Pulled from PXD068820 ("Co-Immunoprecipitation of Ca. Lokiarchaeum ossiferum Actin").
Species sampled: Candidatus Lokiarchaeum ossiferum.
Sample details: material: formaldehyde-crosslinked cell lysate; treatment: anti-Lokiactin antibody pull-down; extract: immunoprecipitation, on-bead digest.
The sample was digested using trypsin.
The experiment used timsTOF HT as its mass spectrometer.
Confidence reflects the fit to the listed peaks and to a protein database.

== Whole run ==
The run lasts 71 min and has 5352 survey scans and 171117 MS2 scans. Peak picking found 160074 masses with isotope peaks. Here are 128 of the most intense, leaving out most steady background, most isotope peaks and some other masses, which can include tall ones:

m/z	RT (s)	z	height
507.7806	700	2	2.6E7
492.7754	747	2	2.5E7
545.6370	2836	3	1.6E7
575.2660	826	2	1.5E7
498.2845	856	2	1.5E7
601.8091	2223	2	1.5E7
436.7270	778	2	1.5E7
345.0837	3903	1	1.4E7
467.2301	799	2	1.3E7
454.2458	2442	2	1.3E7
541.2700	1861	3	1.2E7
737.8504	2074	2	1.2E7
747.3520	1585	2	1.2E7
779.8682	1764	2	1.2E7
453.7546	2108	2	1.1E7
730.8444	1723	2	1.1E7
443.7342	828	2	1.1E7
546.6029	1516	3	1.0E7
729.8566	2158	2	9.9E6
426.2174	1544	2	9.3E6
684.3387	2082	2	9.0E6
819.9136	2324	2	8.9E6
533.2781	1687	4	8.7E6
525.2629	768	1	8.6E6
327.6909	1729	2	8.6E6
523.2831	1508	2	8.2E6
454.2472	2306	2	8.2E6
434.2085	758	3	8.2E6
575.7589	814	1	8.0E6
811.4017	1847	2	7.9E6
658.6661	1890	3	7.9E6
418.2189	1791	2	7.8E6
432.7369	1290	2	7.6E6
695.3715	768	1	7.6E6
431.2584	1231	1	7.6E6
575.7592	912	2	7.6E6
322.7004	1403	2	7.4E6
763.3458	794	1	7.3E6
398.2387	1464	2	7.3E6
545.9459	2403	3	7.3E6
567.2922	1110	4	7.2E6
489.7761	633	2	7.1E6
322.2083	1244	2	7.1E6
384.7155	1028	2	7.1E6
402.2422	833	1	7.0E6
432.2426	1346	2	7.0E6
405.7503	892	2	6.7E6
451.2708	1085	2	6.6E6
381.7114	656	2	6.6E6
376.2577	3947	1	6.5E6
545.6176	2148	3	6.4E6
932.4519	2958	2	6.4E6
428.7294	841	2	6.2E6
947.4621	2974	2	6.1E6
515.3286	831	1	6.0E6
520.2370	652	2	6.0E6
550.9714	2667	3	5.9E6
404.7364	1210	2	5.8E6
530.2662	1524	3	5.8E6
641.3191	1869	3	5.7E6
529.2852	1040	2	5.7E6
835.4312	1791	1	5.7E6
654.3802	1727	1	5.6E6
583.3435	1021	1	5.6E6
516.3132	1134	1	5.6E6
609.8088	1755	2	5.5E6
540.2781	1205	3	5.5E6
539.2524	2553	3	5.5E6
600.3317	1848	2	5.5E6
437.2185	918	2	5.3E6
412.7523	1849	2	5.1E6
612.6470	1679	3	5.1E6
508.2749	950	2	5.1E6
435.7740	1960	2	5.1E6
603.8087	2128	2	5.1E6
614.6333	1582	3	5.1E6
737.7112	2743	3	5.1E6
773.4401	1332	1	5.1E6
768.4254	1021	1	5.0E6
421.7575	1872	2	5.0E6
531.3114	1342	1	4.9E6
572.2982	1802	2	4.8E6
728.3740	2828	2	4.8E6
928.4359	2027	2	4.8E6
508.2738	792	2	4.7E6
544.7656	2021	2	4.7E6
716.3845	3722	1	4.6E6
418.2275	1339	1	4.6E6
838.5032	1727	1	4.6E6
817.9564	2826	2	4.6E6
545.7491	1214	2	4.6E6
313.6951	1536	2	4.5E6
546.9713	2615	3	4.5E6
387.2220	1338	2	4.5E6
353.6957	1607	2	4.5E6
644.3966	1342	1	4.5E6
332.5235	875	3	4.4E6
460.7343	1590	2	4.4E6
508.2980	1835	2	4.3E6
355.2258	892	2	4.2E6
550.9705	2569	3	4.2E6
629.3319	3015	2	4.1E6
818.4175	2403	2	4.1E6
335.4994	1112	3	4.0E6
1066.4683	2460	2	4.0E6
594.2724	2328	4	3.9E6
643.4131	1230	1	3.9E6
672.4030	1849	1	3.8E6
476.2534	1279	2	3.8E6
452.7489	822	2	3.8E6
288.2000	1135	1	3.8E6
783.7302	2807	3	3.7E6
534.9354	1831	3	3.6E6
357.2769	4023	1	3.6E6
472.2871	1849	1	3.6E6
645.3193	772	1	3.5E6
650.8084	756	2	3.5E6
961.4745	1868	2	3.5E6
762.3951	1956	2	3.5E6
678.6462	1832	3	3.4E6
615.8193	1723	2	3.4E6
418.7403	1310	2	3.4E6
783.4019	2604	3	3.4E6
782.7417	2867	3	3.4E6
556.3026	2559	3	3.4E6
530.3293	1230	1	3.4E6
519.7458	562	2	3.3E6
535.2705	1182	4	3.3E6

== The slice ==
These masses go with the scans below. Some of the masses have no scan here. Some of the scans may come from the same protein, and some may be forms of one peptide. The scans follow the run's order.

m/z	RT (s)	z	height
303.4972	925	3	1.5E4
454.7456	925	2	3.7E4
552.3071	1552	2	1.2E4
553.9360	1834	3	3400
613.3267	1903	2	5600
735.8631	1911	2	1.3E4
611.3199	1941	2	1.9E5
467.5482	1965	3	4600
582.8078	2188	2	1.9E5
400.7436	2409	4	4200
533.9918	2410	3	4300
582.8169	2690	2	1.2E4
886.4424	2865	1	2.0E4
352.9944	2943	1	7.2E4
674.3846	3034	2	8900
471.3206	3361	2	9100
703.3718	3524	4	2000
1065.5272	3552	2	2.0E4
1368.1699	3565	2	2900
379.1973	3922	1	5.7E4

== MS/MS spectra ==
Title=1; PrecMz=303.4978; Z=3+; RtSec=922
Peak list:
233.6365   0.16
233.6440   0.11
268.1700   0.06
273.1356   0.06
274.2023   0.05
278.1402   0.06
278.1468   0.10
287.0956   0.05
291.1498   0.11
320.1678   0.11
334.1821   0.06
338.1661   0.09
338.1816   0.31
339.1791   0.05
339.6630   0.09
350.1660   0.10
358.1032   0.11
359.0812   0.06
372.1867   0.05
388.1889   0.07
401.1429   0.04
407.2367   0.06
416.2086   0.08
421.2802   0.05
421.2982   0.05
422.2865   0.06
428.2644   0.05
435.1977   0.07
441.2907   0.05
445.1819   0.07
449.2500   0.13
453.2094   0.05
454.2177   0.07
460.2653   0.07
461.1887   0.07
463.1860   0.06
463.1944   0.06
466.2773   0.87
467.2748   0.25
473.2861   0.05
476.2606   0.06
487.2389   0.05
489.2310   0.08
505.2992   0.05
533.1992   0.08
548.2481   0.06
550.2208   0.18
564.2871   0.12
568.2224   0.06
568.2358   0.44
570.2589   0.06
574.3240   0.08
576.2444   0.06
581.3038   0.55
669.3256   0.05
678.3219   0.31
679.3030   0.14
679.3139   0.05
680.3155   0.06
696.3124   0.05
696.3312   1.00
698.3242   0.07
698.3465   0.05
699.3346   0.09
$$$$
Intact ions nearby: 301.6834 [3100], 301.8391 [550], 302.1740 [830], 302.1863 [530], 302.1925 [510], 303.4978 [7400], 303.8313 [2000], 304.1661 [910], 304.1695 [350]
What each peak is: [(233.6440, "y(3)++"), (339.6630, "y(5)-H2O++"), (435.1977, "int DYR"), (449.2500, "y(3)-NH3"), (466.2773, "y(3)"), (564.2871, "y(4)-NH3"), (581.3038, "y(4)"), (678.3219, "y(5)-H2O"), (679.3030, "y(5)-NH3"), (696.3312, "y(5)")]
Putative peptide: VIDDYRK (0.85)

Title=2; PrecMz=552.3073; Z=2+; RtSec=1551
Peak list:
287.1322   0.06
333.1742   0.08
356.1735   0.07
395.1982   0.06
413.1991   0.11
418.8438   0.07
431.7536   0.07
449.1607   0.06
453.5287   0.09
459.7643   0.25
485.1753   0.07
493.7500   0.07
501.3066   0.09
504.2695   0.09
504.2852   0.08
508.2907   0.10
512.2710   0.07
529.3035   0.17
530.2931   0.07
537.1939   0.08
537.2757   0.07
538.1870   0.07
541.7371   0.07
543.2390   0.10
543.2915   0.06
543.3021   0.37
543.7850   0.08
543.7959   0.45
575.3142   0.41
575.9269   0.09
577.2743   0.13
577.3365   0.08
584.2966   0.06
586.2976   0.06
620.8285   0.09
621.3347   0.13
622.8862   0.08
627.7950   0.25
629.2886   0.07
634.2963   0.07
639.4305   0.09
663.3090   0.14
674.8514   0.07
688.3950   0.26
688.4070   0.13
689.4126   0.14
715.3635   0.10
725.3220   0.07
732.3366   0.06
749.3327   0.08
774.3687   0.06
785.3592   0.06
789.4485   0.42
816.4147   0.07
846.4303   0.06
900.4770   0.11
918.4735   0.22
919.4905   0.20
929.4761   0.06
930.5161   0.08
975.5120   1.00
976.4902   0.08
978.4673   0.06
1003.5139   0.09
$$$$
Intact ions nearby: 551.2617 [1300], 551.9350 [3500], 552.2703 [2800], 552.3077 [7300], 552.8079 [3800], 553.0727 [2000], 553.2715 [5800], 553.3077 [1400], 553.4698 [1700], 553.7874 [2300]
What each peak is: [(501.3066, "a(5)"), (504.2852, "y(4)"), (512.2710, "b(5)-NH3"), (529.3035, "b(5)"), (543.3021, "precursor-H2O++"), (543.7959, "precursor-NH3++"), (575.3142, "y(5)"), (688.3950, "y(6)"), (715.3635, "b(7)"), (789.4485, "y(7)"), (816.4147, "b(8)"), (900.4770, "y(8)-H2O"), (918.4735, "y(8)"), (929.4761, "b(9)"), (975.5120, "y(9)")]
Putative peptide: KGETLADTIR (0.99)

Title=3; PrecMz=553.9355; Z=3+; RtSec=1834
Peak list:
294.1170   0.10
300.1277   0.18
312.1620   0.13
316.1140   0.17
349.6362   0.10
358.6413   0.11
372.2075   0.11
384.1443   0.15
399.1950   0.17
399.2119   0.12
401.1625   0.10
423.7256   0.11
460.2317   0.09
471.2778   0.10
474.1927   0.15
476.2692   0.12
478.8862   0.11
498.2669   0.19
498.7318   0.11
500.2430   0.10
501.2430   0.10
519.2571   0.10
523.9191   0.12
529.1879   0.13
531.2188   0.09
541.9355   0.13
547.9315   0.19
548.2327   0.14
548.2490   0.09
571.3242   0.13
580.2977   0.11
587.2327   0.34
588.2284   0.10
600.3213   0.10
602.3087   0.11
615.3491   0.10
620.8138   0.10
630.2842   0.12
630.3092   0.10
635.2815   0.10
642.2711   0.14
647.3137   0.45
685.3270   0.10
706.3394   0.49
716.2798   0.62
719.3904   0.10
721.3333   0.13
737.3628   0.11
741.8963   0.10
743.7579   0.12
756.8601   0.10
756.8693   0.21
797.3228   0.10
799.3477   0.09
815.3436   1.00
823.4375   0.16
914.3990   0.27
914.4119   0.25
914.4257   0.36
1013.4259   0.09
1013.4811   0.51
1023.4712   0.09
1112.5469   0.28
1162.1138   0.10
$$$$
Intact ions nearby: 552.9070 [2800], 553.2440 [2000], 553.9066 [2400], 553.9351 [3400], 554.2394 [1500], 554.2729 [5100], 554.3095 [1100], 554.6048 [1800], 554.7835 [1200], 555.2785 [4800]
What each peak is: [(294.1170, "y(4)++"), (300.1277, "int GNQ"), (349.6362, "y(5)-H2O++"), (358.6413, "y(5)++"), (399.1950, "int GNQV"), (498.7318, "y(8)-NH3++"), (531.2188, "b(5)-NH3"), (547.9315, "precursor-H2O+++"), (548.2490, "b(5)"), (587.2327, "y(4)"), (620.8138, "y(10)++"), (630.2842, "b(6)-NH3"), (647.3137, "b(6)"), (706.3394, "y(12)++"), (716.2798, "y(5)"), (756.8693, "y(13)++"), (797.3228, "y(6)-H2O"), (815.3436, "y(6)"), (914.4119, "y(7)"), (1013.4811, "y(8)"), (1112.5469, "y(9)")]
Putative peptide: FTGNQVVVVEC[+57.0215]DHR (0.99)

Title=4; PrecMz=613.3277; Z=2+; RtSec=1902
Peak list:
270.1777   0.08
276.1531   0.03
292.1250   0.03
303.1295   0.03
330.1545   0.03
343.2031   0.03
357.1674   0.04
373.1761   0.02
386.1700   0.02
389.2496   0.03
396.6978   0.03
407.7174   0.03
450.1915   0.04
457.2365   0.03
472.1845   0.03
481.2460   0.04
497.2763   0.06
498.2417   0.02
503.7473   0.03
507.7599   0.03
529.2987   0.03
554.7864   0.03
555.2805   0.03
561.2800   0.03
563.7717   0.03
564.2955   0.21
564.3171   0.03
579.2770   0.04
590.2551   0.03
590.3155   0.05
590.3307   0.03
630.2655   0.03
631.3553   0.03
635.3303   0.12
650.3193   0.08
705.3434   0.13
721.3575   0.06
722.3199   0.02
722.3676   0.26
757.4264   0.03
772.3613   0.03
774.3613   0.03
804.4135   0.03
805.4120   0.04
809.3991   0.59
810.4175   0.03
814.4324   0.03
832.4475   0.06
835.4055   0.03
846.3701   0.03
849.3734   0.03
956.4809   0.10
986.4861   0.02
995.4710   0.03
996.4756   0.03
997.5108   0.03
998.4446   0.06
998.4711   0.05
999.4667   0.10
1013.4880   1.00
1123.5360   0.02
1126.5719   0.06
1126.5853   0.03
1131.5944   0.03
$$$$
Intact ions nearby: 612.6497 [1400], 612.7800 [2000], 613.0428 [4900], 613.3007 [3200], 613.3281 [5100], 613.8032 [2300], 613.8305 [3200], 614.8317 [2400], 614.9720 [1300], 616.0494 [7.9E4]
What each peak is: [(270.1777, "b(3)"), (303.1295, "int SSAG"), (498.2417, "y(11)-H2O++"), (554.7864, "y(12)-H2O++"), (555.2805, "y(12)-NH3++"), (564.2955, "y(6)"), (635.3303, "y(7)"), (705.3434, "y(8)-NH3"), (722.3676, "y(8)"), (809.3991, "y(9)"), (956.4809, "y(10)"), (995.4710, "y(11)-H2O"), (996.4756, "y(11)-NH3"), (1013.4880, "y(11)"), (1126.5719, "y(12)")]
Putative peptide: VIGFSSAGSSSVK (0.99)

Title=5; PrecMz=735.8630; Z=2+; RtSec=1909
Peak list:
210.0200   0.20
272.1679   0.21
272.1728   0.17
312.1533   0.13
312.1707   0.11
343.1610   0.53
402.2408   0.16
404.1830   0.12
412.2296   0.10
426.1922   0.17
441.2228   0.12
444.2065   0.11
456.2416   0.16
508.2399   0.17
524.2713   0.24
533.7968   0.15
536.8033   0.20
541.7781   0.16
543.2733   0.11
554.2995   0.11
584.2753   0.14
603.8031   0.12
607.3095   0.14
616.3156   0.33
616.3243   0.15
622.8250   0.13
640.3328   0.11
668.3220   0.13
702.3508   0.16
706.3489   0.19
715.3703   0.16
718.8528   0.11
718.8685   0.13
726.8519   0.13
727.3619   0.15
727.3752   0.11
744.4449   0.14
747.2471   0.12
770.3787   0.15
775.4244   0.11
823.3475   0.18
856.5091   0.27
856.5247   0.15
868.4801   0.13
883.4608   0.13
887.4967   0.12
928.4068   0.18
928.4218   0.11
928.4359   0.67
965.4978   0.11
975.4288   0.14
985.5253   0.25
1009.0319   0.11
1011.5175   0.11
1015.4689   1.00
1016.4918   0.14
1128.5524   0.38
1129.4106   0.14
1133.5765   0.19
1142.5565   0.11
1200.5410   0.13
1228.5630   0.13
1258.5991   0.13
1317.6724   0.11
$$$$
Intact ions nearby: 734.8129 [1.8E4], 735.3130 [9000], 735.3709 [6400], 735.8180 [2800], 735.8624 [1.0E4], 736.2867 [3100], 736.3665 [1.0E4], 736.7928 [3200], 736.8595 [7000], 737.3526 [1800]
What each peak is: [(272.1728, "y(2)"), (343.1610, "b(3)"), (444.2065, "int NEIS"), (456.2416, "b(4)"), (508.2399, "y(9)++"), (543.2733, "b(5)"), (640.3328, "b(6)"), (702.3508, "y(6)"), (726.8519, "precursor-H2O++"), (928.4359, "y(8)"), (1015.4689, "y(9)"), (1128.5524, "y(10)")]
Putative peptide: VNEISPEIDSDPR (0.99)

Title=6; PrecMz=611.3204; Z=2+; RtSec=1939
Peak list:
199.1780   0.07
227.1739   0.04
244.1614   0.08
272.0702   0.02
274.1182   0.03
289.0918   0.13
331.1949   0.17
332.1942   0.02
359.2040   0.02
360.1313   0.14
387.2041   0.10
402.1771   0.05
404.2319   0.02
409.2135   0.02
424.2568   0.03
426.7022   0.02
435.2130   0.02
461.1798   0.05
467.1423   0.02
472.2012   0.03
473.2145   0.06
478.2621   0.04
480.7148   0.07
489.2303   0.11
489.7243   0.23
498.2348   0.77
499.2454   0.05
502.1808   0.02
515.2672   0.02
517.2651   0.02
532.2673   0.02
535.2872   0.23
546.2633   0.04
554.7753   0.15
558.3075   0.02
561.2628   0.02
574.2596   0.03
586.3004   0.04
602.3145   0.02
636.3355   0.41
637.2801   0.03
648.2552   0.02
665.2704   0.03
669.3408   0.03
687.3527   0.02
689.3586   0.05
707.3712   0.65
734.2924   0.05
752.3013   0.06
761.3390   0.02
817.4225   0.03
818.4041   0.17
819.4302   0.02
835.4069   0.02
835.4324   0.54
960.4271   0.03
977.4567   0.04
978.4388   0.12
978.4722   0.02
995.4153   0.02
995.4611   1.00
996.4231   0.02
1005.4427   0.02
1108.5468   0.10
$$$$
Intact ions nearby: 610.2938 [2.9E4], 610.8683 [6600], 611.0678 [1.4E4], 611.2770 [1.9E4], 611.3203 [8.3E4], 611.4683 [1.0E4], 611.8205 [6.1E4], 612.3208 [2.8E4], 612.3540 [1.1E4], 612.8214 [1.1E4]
What each peak is: [(199.1780, "a(2)"), (227.1739, "b(2)"), (244.1614, "y(2)"), (331.1949, "y(3)"), (360.1313, "int C[+57.0215]QA"), (387.2041, "b(3)"), (402.1771, "int IC[+57.0215]Q"), (409.2135, "y(8)-H2O++"), (461.1798, "int C[+57.0215]QAT"), (473.2145, "int IC[+57.0215]QA"), (478.2621, "y(4)"), (489.2303, "y(9)-H2O++"), (489.7243, "y(9)-NH3++"), (498.2348, "y(9)++"), (515.2672, "b(4)"), (535.2872, "y(5)"), (546.2633, "y(10)-NH3++"), (554.7753, "y(10)++"), (558.3075, "a(5)"), (586.3004, "b(5)"), (602.3145, "precursor-H2O++"), (636.3355, "y(6)"), (669.3408, "b(6)-H2O"), (687.3527, "b(6)"), (689.3586, "y(7)-H2O"), (707.3712, "y(7)"), (817.4225, "y(8)-H2O"), (818.4041, "y(8)-NH3"), (835.4324, "y(8)"), (977.4567, "y(9)-H2O"), (978.4388, "y(9)-NH3"), (978.4722, "b(9)"), (995.4611, "y(9)"), (1108.5468, "y(10)")]
Putative peptide: LIC[+57.0215]QATGFSPK (0.99)

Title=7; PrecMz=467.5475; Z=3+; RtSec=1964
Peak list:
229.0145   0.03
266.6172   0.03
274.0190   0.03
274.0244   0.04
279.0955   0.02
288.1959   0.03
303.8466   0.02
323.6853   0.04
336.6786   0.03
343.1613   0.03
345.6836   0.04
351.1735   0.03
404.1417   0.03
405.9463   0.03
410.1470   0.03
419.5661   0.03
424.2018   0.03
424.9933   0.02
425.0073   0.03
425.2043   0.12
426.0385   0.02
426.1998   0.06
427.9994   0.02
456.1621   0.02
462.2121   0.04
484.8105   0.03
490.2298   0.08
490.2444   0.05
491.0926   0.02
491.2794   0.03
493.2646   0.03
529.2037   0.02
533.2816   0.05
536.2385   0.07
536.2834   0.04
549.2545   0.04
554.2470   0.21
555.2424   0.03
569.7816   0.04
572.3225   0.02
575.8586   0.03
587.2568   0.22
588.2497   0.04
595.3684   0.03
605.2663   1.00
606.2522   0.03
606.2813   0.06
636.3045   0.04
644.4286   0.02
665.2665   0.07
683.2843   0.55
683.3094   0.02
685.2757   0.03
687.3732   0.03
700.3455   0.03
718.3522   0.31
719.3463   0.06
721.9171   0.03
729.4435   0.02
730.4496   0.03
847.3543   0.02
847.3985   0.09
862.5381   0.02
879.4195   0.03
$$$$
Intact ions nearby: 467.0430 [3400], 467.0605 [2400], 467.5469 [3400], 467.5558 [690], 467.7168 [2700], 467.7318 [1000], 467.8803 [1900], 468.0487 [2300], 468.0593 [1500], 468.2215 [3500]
What each peak is: [(424.2018, "b(7)++"), (425.2043, "y(3)"), (490.2444, "b(4)"), (536.2385, "y(4)-H2O"), (554.2470, "y(4)"), (587.2568, "b(5)-H2O"), (588.2497, "b(5)-NH3"), (605.2663, "b(5)"), (636.3045, "y(10)++"), (683.2843, "y(5)"), (700.3455, "b(6)-H2O"), (718.3522, "b(6)"), (847.3985, "b(7)")]
Putative peptide: ERFGDLEEYDK (0.99)

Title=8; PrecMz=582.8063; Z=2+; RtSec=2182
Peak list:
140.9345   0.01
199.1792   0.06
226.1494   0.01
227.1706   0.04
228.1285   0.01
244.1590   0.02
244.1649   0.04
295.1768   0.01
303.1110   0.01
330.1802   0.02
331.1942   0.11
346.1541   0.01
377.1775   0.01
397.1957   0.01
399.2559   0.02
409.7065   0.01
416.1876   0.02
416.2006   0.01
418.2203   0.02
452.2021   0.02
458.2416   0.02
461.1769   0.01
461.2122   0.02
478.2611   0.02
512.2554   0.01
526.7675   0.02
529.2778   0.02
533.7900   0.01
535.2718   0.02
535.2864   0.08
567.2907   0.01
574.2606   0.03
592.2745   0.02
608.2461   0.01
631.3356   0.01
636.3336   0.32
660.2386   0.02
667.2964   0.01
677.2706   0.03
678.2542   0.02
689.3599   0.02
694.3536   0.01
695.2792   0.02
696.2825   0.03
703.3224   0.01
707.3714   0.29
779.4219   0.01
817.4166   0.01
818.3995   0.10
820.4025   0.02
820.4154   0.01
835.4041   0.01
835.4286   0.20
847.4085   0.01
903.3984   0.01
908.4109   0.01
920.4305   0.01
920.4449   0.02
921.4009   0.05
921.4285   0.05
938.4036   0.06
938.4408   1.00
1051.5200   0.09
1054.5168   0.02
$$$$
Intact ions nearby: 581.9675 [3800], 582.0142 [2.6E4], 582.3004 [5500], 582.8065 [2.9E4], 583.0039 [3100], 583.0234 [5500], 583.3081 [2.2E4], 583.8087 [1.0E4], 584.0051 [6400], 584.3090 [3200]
Against scan 6, the neutral mass is about 57.03 Da lighter. Shared peaks include that scan's y(2), y(3), y(4), y(5), y(6), y(7) and y(8). Moved by the same mass: that scan's b(3) to 330.1802, b(4) to 458.2416, b(5) to 529.2778, y(9) to 938.4408, y(10) to 1051.5200.
What each peak is: [(199.1792, "a(2)"), (244.1649, "y(2)"), (303.1110, "int CQA"), (330.1802, "b(3)"), (331.1942, "y(3)"), (409.7065, "y(8)-NH3++"), (418.2203, "y(8)++"), (458.2416, "b(4)"), (461.2122, "y(9)-NH3++"), (478.2611, "y(4)"), (512.2554, "b(5)-NH3"), (529.2778, "b(5)"), (535.2864, "y(5)"), (636.3336, "y(6)"), (689.3599, "y(7)-H2O"), (707.3714, "y(7)"), (817.4166, "y(8)-H2O"), (818.3995, "y(8)-NH3"), (835.4286, "y(8)"), (920.4305, "y(9)-H2O"), (938.4408, "y(9)"), (1051.5200, "y(10)")]
Putative peptide: LICQATGFSPK (0.99)

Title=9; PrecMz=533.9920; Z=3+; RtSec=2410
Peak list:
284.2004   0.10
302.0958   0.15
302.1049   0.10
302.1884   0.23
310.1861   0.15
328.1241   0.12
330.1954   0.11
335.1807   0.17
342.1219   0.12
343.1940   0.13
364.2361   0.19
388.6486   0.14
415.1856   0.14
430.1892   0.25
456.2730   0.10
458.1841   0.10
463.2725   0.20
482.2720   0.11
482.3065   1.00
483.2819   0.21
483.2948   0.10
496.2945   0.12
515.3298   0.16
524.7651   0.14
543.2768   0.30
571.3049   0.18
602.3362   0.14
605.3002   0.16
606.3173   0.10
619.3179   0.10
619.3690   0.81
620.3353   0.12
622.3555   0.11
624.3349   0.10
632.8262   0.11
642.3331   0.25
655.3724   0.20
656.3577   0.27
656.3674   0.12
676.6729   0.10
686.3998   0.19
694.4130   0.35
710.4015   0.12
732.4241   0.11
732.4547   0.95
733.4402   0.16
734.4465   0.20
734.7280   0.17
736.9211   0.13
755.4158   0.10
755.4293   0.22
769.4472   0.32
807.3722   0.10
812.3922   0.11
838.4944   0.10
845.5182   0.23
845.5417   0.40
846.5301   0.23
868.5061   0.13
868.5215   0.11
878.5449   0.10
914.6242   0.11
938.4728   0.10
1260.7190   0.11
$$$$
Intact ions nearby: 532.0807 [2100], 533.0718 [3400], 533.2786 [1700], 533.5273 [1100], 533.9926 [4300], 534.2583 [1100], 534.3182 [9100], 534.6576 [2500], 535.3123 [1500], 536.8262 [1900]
What each peak is: [(302.0958, "int DDA"), (310.1861, "y(5)++"), (343.1940, "int VKD"), (364.2361, "int ILH"), (430.1892, "int KDDA"), (456.2730, "b(4)"), (463.2725, "y(12)+++"), (482.3065, "y(4)"), (496.2945, "y(13)+++"), (515.3298, "y(9)++"), (571.3049, "b(5)"), (602.3362, "y(5)-NH3"), (619.3690, "y(5)"), (624.3349, "b(6)-H2O"), (642.3331, "b(6)"), (694.4130, "y(12)++"), (732.4547, "y(6)"), (755.4293, "b(7)"), (845.5417, "y(7)"), (868.5215, "b(8)")]
Putative peptide: LVKDDAIILHPLPR (0.99)

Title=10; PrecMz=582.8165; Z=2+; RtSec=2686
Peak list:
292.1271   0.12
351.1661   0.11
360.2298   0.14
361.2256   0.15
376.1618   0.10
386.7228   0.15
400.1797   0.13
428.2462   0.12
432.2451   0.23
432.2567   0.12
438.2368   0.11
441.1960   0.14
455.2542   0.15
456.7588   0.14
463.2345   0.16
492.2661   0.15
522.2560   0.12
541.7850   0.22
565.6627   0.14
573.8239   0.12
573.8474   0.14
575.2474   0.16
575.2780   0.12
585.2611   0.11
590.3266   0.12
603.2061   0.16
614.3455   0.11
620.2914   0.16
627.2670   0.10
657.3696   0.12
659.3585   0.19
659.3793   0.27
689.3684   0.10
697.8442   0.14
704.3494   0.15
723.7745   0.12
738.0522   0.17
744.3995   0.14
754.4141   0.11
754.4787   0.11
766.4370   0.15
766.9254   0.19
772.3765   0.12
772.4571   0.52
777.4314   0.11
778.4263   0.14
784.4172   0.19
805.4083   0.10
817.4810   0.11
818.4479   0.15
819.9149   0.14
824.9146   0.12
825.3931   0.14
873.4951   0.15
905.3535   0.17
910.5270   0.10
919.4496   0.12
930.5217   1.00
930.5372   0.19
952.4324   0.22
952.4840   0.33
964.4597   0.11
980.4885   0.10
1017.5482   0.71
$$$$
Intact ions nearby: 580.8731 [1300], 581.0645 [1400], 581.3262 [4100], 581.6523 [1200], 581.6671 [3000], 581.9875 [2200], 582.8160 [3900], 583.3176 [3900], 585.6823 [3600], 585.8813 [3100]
What each peak is: [(292.1271, "b(3)"), (428.2462, "y(8)-H2O++"), (432.2451, "y(4)"), (456.7588, "y(9)-H2O++"), (659.3793, "y(6)"), (772.4571, "y(7)"), (873.4951, "y(8)"), (930.5217, "y(9)"), (1017.5482, "y(10)")]
Putative peptide: FSGTLNLDLGK (0.99)

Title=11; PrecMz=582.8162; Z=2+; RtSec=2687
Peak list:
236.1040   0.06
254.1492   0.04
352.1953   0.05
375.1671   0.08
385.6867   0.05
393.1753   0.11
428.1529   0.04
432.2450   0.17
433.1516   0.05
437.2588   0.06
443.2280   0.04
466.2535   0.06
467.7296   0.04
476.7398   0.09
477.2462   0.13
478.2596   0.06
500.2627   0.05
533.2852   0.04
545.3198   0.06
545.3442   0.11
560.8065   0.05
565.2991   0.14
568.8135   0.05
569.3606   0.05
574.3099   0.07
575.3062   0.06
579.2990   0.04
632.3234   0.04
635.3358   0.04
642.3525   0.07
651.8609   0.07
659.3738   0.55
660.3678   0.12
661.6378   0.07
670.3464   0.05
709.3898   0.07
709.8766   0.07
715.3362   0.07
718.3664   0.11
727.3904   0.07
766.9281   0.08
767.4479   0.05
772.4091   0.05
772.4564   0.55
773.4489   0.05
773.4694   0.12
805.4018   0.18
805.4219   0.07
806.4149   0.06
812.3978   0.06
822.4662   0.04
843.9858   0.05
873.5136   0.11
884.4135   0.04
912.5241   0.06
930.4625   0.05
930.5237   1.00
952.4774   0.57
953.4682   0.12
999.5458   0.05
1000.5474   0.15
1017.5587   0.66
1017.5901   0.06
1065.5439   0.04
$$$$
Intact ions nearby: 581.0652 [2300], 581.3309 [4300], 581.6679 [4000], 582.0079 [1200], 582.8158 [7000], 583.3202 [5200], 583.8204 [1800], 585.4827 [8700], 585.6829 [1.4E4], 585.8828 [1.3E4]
Same precursor as scan 10 and at about the same time. Recurring here: scan 10's y(4), y(6), y(7), y(8), y(9) and y(10).
What each peak is: [(375.1671, "b(4)-H2O"), (393.1753, "b(4)"), (432.2450, "y(4)"), (437.2588, "y(8)++"), (574.3099, "precursor-NH3++"), (642.3525, "y(6)-NH3"), (659.3738, "y(6)"), (772.4564, "y(7)"), (873.5136, "y(8)"), (912.5241, "y(9)-H2O"), (930.5237, "y(9)"), (999.5458, "y(10)-H2O"), (1017.5587, "y(10)")]
Putative peptide: FSGTLNLDLGK (0.99)

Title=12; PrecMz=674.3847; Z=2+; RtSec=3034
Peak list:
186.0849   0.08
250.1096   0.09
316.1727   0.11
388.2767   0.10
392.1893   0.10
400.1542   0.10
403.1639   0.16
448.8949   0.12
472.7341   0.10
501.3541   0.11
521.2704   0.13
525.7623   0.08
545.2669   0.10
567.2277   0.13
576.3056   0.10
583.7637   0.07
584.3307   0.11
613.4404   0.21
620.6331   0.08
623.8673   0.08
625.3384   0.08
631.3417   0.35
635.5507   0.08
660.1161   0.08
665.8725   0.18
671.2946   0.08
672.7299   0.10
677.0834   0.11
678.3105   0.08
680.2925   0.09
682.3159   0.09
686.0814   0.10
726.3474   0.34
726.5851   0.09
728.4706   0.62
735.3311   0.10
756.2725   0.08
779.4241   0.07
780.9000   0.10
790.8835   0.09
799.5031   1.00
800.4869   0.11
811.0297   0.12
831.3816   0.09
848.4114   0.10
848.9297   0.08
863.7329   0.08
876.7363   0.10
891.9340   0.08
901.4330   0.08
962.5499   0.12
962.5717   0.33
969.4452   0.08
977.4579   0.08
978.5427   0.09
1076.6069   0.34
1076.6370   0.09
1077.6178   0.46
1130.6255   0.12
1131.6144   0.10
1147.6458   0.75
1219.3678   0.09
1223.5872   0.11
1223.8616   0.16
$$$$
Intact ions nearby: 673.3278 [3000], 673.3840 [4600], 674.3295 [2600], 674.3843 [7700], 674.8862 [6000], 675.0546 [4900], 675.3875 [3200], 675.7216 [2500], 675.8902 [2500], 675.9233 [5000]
What each peak is: [(613.4404, "y(5)"), (623.8673, "y(11)++"), (665.8725, "precursor-NH3++"), (728.4706, "y(6)"), (735.3311, "b(7)"), (799.5031, "y(7)"), (831.3816, "b(8)-NH3"), (848.4114, "b(8)"), (962.5717, "y(8)"), (1076.6069, "y(9)"), (1077.6178, "y(9) iso1"), (1130.6255, "y(10)-NH3"), (1147.6458, "y(10)")]
Putative peptide: TVANYADIIVIR (0.99)

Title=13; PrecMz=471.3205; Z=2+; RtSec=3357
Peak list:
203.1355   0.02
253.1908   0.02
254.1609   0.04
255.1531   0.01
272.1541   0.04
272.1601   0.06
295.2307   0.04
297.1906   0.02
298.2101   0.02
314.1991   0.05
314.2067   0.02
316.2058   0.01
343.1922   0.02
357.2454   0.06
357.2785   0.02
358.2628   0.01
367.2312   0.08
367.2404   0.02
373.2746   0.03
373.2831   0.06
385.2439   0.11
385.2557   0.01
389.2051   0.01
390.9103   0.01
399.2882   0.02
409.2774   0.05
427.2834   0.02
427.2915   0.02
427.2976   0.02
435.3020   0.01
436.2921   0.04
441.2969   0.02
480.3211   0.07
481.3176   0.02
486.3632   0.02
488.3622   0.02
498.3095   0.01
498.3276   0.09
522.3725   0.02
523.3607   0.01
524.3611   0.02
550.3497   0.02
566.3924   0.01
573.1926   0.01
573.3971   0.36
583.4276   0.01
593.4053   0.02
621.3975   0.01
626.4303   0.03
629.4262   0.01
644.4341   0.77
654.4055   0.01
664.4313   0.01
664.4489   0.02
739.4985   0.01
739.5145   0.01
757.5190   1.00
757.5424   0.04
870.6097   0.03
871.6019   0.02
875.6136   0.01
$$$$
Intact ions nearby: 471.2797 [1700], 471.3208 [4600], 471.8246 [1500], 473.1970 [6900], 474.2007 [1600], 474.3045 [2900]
What each peak is: [(272.1601, "int LAS"), (298.2101, "b(3)"), (314.2067, "y(6)-NH3++"), (373.2831, "y(3)"), (385.2439, "int LLAS"), (427.2915, "y(8)-NH3++"), (486.3632, "y(4)"), (573.3971, "y(5)"), (626.4303, "y(6)-H2O"), (644.4341, "y(6)"), (664.4313, "b(7)-H2O"), (739.5145, "y(7)-H2O"), (757.5190, "y(7)"), (870.6097, "y(8)")]
Putative peptide: ALLASILLK (0.99)

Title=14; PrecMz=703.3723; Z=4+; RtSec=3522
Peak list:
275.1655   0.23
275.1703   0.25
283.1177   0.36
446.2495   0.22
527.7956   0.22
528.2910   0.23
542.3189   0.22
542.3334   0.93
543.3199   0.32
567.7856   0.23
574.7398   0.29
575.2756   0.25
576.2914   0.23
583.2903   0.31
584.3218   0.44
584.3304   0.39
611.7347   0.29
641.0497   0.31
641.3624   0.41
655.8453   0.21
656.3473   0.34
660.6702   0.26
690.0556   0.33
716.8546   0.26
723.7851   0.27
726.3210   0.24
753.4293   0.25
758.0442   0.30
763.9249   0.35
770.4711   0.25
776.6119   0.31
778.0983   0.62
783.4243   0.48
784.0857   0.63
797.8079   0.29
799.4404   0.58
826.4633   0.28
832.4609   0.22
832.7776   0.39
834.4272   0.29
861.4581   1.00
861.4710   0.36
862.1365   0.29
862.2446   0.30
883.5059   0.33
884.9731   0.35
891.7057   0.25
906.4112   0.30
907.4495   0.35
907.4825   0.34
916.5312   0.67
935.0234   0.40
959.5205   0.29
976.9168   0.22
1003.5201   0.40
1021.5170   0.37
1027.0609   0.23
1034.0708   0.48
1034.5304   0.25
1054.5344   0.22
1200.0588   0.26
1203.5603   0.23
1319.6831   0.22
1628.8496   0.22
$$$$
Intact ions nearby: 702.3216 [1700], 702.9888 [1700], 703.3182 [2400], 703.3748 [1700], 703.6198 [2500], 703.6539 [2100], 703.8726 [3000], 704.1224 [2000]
What each peak is: [(275.1703, "y(2)"), (542.3334, "y(5)"), (584.3218, "y(10)++"), (726.3210, "b(7)-H2O"), (763.9249, "y(13)++"), (783.4243, "y(22)+++"), (799.4404, "y(14)++"), (832.4609, "y(23)+++"), (861.4581, "y(24)+++"), (916.5312, "y(8)"), (935.0234, "y(17)++"), (1021.5170, "b(19)++"), (1034.0708, "y(19)++")]
Putative peptide: EVSFSGHPTLGTAFVINHFLNPGIQK (0.90)

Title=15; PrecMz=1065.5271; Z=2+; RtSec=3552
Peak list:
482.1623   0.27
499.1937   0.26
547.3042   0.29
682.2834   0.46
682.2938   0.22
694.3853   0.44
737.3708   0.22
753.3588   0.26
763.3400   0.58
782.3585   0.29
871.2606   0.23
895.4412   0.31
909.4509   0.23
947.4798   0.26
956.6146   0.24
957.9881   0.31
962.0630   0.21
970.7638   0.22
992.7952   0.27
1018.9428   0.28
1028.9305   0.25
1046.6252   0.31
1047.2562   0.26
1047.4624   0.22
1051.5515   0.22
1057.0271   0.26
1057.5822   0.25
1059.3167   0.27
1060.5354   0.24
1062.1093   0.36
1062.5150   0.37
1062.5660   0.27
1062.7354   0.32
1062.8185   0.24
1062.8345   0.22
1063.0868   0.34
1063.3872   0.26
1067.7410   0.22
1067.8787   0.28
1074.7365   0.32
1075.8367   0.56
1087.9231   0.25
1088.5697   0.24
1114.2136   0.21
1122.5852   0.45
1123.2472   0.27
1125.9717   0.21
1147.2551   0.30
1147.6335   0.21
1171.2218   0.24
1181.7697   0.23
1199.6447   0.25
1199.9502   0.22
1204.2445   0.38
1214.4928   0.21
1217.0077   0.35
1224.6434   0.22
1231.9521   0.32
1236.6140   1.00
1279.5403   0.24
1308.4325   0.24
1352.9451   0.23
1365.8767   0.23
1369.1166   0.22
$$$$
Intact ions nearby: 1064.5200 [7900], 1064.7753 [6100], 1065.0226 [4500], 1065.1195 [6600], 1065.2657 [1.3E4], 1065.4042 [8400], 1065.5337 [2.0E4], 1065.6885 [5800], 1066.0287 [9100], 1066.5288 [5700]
What each peak is: [(482.1623, "b(4)"), (547.3042, "y(5)"), (682.2834, "b(6)"), (694.3853, "y(6)"), (763.3400, "b(7)-H2O"), (1057.0271, "precursor-NH3++"), (1236.6140, "y(11)")]
Putative peptide: YASC[+57.0215]SIVLDNEALFSIAEK (0.90)

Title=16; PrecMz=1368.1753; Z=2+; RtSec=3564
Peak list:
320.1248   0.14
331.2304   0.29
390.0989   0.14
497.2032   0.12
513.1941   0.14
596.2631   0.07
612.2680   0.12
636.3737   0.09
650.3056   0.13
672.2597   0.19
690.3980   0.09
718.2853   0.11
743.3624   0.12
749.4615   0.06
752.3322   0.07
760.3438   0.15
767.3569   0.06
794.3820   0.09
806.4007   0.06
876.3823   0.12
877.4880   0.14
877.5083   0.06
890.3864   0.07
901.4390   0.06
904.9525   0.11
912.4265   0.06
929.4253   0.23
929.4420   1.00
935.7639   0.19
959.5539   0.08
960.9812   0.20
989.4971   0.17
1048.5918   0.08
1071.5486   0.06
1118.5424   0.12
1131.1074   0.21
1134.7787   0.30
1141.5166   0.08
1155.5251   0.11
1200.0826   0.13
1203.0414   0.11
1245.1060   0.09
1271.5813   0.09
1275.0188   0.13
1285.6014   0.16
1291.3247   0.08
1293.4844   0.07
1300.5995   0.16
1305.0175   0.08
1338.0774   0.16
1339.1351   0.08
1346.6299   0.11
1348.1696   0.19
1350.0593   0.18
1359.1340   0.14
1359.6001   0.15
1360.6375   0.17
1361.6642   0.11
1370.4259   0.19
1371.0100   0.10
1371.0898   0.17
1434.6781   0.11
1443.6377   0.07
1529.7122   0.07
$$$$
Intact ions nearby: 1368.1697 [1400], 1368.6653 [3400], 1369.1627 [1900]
What each peak is: [(331.2304, "y(3)"), (497.2032, "int FSDF"), (596.2631, "b(5)"), (636.3737, "y(6)"), (749.4615, "y(7)"), (877.5083, "y(9)"), (929.4420, "b(8)"), (1048.5918, "y(11)"), (1155.5251, "b(10)"), (1245.1060, "y(25)++"), (1359.1340, "precursor-H2O++")]
Putative peptide: VFSDFYGIPEDTATGSGNGALAAYLAK (0.90)

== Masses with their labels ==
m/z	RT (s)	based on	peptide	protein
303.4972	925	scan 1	VIDDYRK	Tubulin-like protein CetZ (A0ABY6HLN7)
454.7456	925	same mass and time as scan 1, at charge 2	VIDDYRK	Tubulin-like protein CetZ (A0ABY6HLN7)
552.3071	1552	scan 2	KGETLADTIR	pyrB
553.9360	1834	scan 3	FTGNQVVVVEC[+57.0215]DHR	PhzF family phenazine biosynthesis protein (A0ABY6HVL9)
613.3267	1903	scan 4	VIGFSSAGSSSVK	pyrB
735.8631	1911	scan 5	VNEISPEIDSDPR	pyrB
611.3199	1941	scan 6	LIC[+57.0215]QATGFSPK	-
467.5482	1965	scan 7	ERFGDLEEYDK	pyrB
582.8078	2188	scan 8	LICQATGFSPK	-
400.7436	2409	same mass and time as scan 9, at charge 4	LVKDDAIILHPLPR	pyrB
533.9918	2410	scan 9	LVKDDAIILHPLPR	pyrB
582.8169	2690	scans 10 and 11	FSGTLNLDLGK	Tubulin-like protein CetZ (A0ABY6HLN7)
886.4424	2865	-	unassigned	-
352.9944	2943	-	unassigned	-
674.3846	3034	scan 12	TVANYADIIVIR	pyrB
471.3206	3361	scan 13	ALLASILLK	pyrB
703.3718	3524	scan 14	EVSFSGHPTLGTAFVINHFLNPGIQK	PhzF family phenazine biosynthesis protein (A0ABY6HVL9)
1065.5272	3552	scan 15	YASC[+57.0215]SIVLDNEALFSIAEK	Tubulin-like protein CetZ (A0ABY6HLN7)
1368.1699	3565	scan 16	VFSDFYGIPEDTATGSGNGALAAYLAK	PhzF family phenazine biosynthesis protein (A0ABY6HVL9)
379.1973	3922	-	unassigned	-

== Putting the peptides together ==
- Scans 1, 10, 11 and 15: 3 peptides of Tubulin-like protein CetZ (NEF87_000710, A0ABY6HLN7). These scans cover residues 191-209, 238-248 and 412-418 of its 423 residues.
- Scans 2, 4, 5, 7, 9, 12 and 13: 7 peptides of Aspartate carbamoyltransferase (pyrB, A0ABY6HQW9). These scans cover residues 84-118, 244-254, 268-294 and 310-318 of its 321 residues.
- Scans 3, 14 and 16: 3 peptides of PhzF family phenazine biosynthesis protein (NEF87_003860, A0ABY6HVL9). These scans cover residues 20-33, 74-99 and 228-254 of its 307 residues.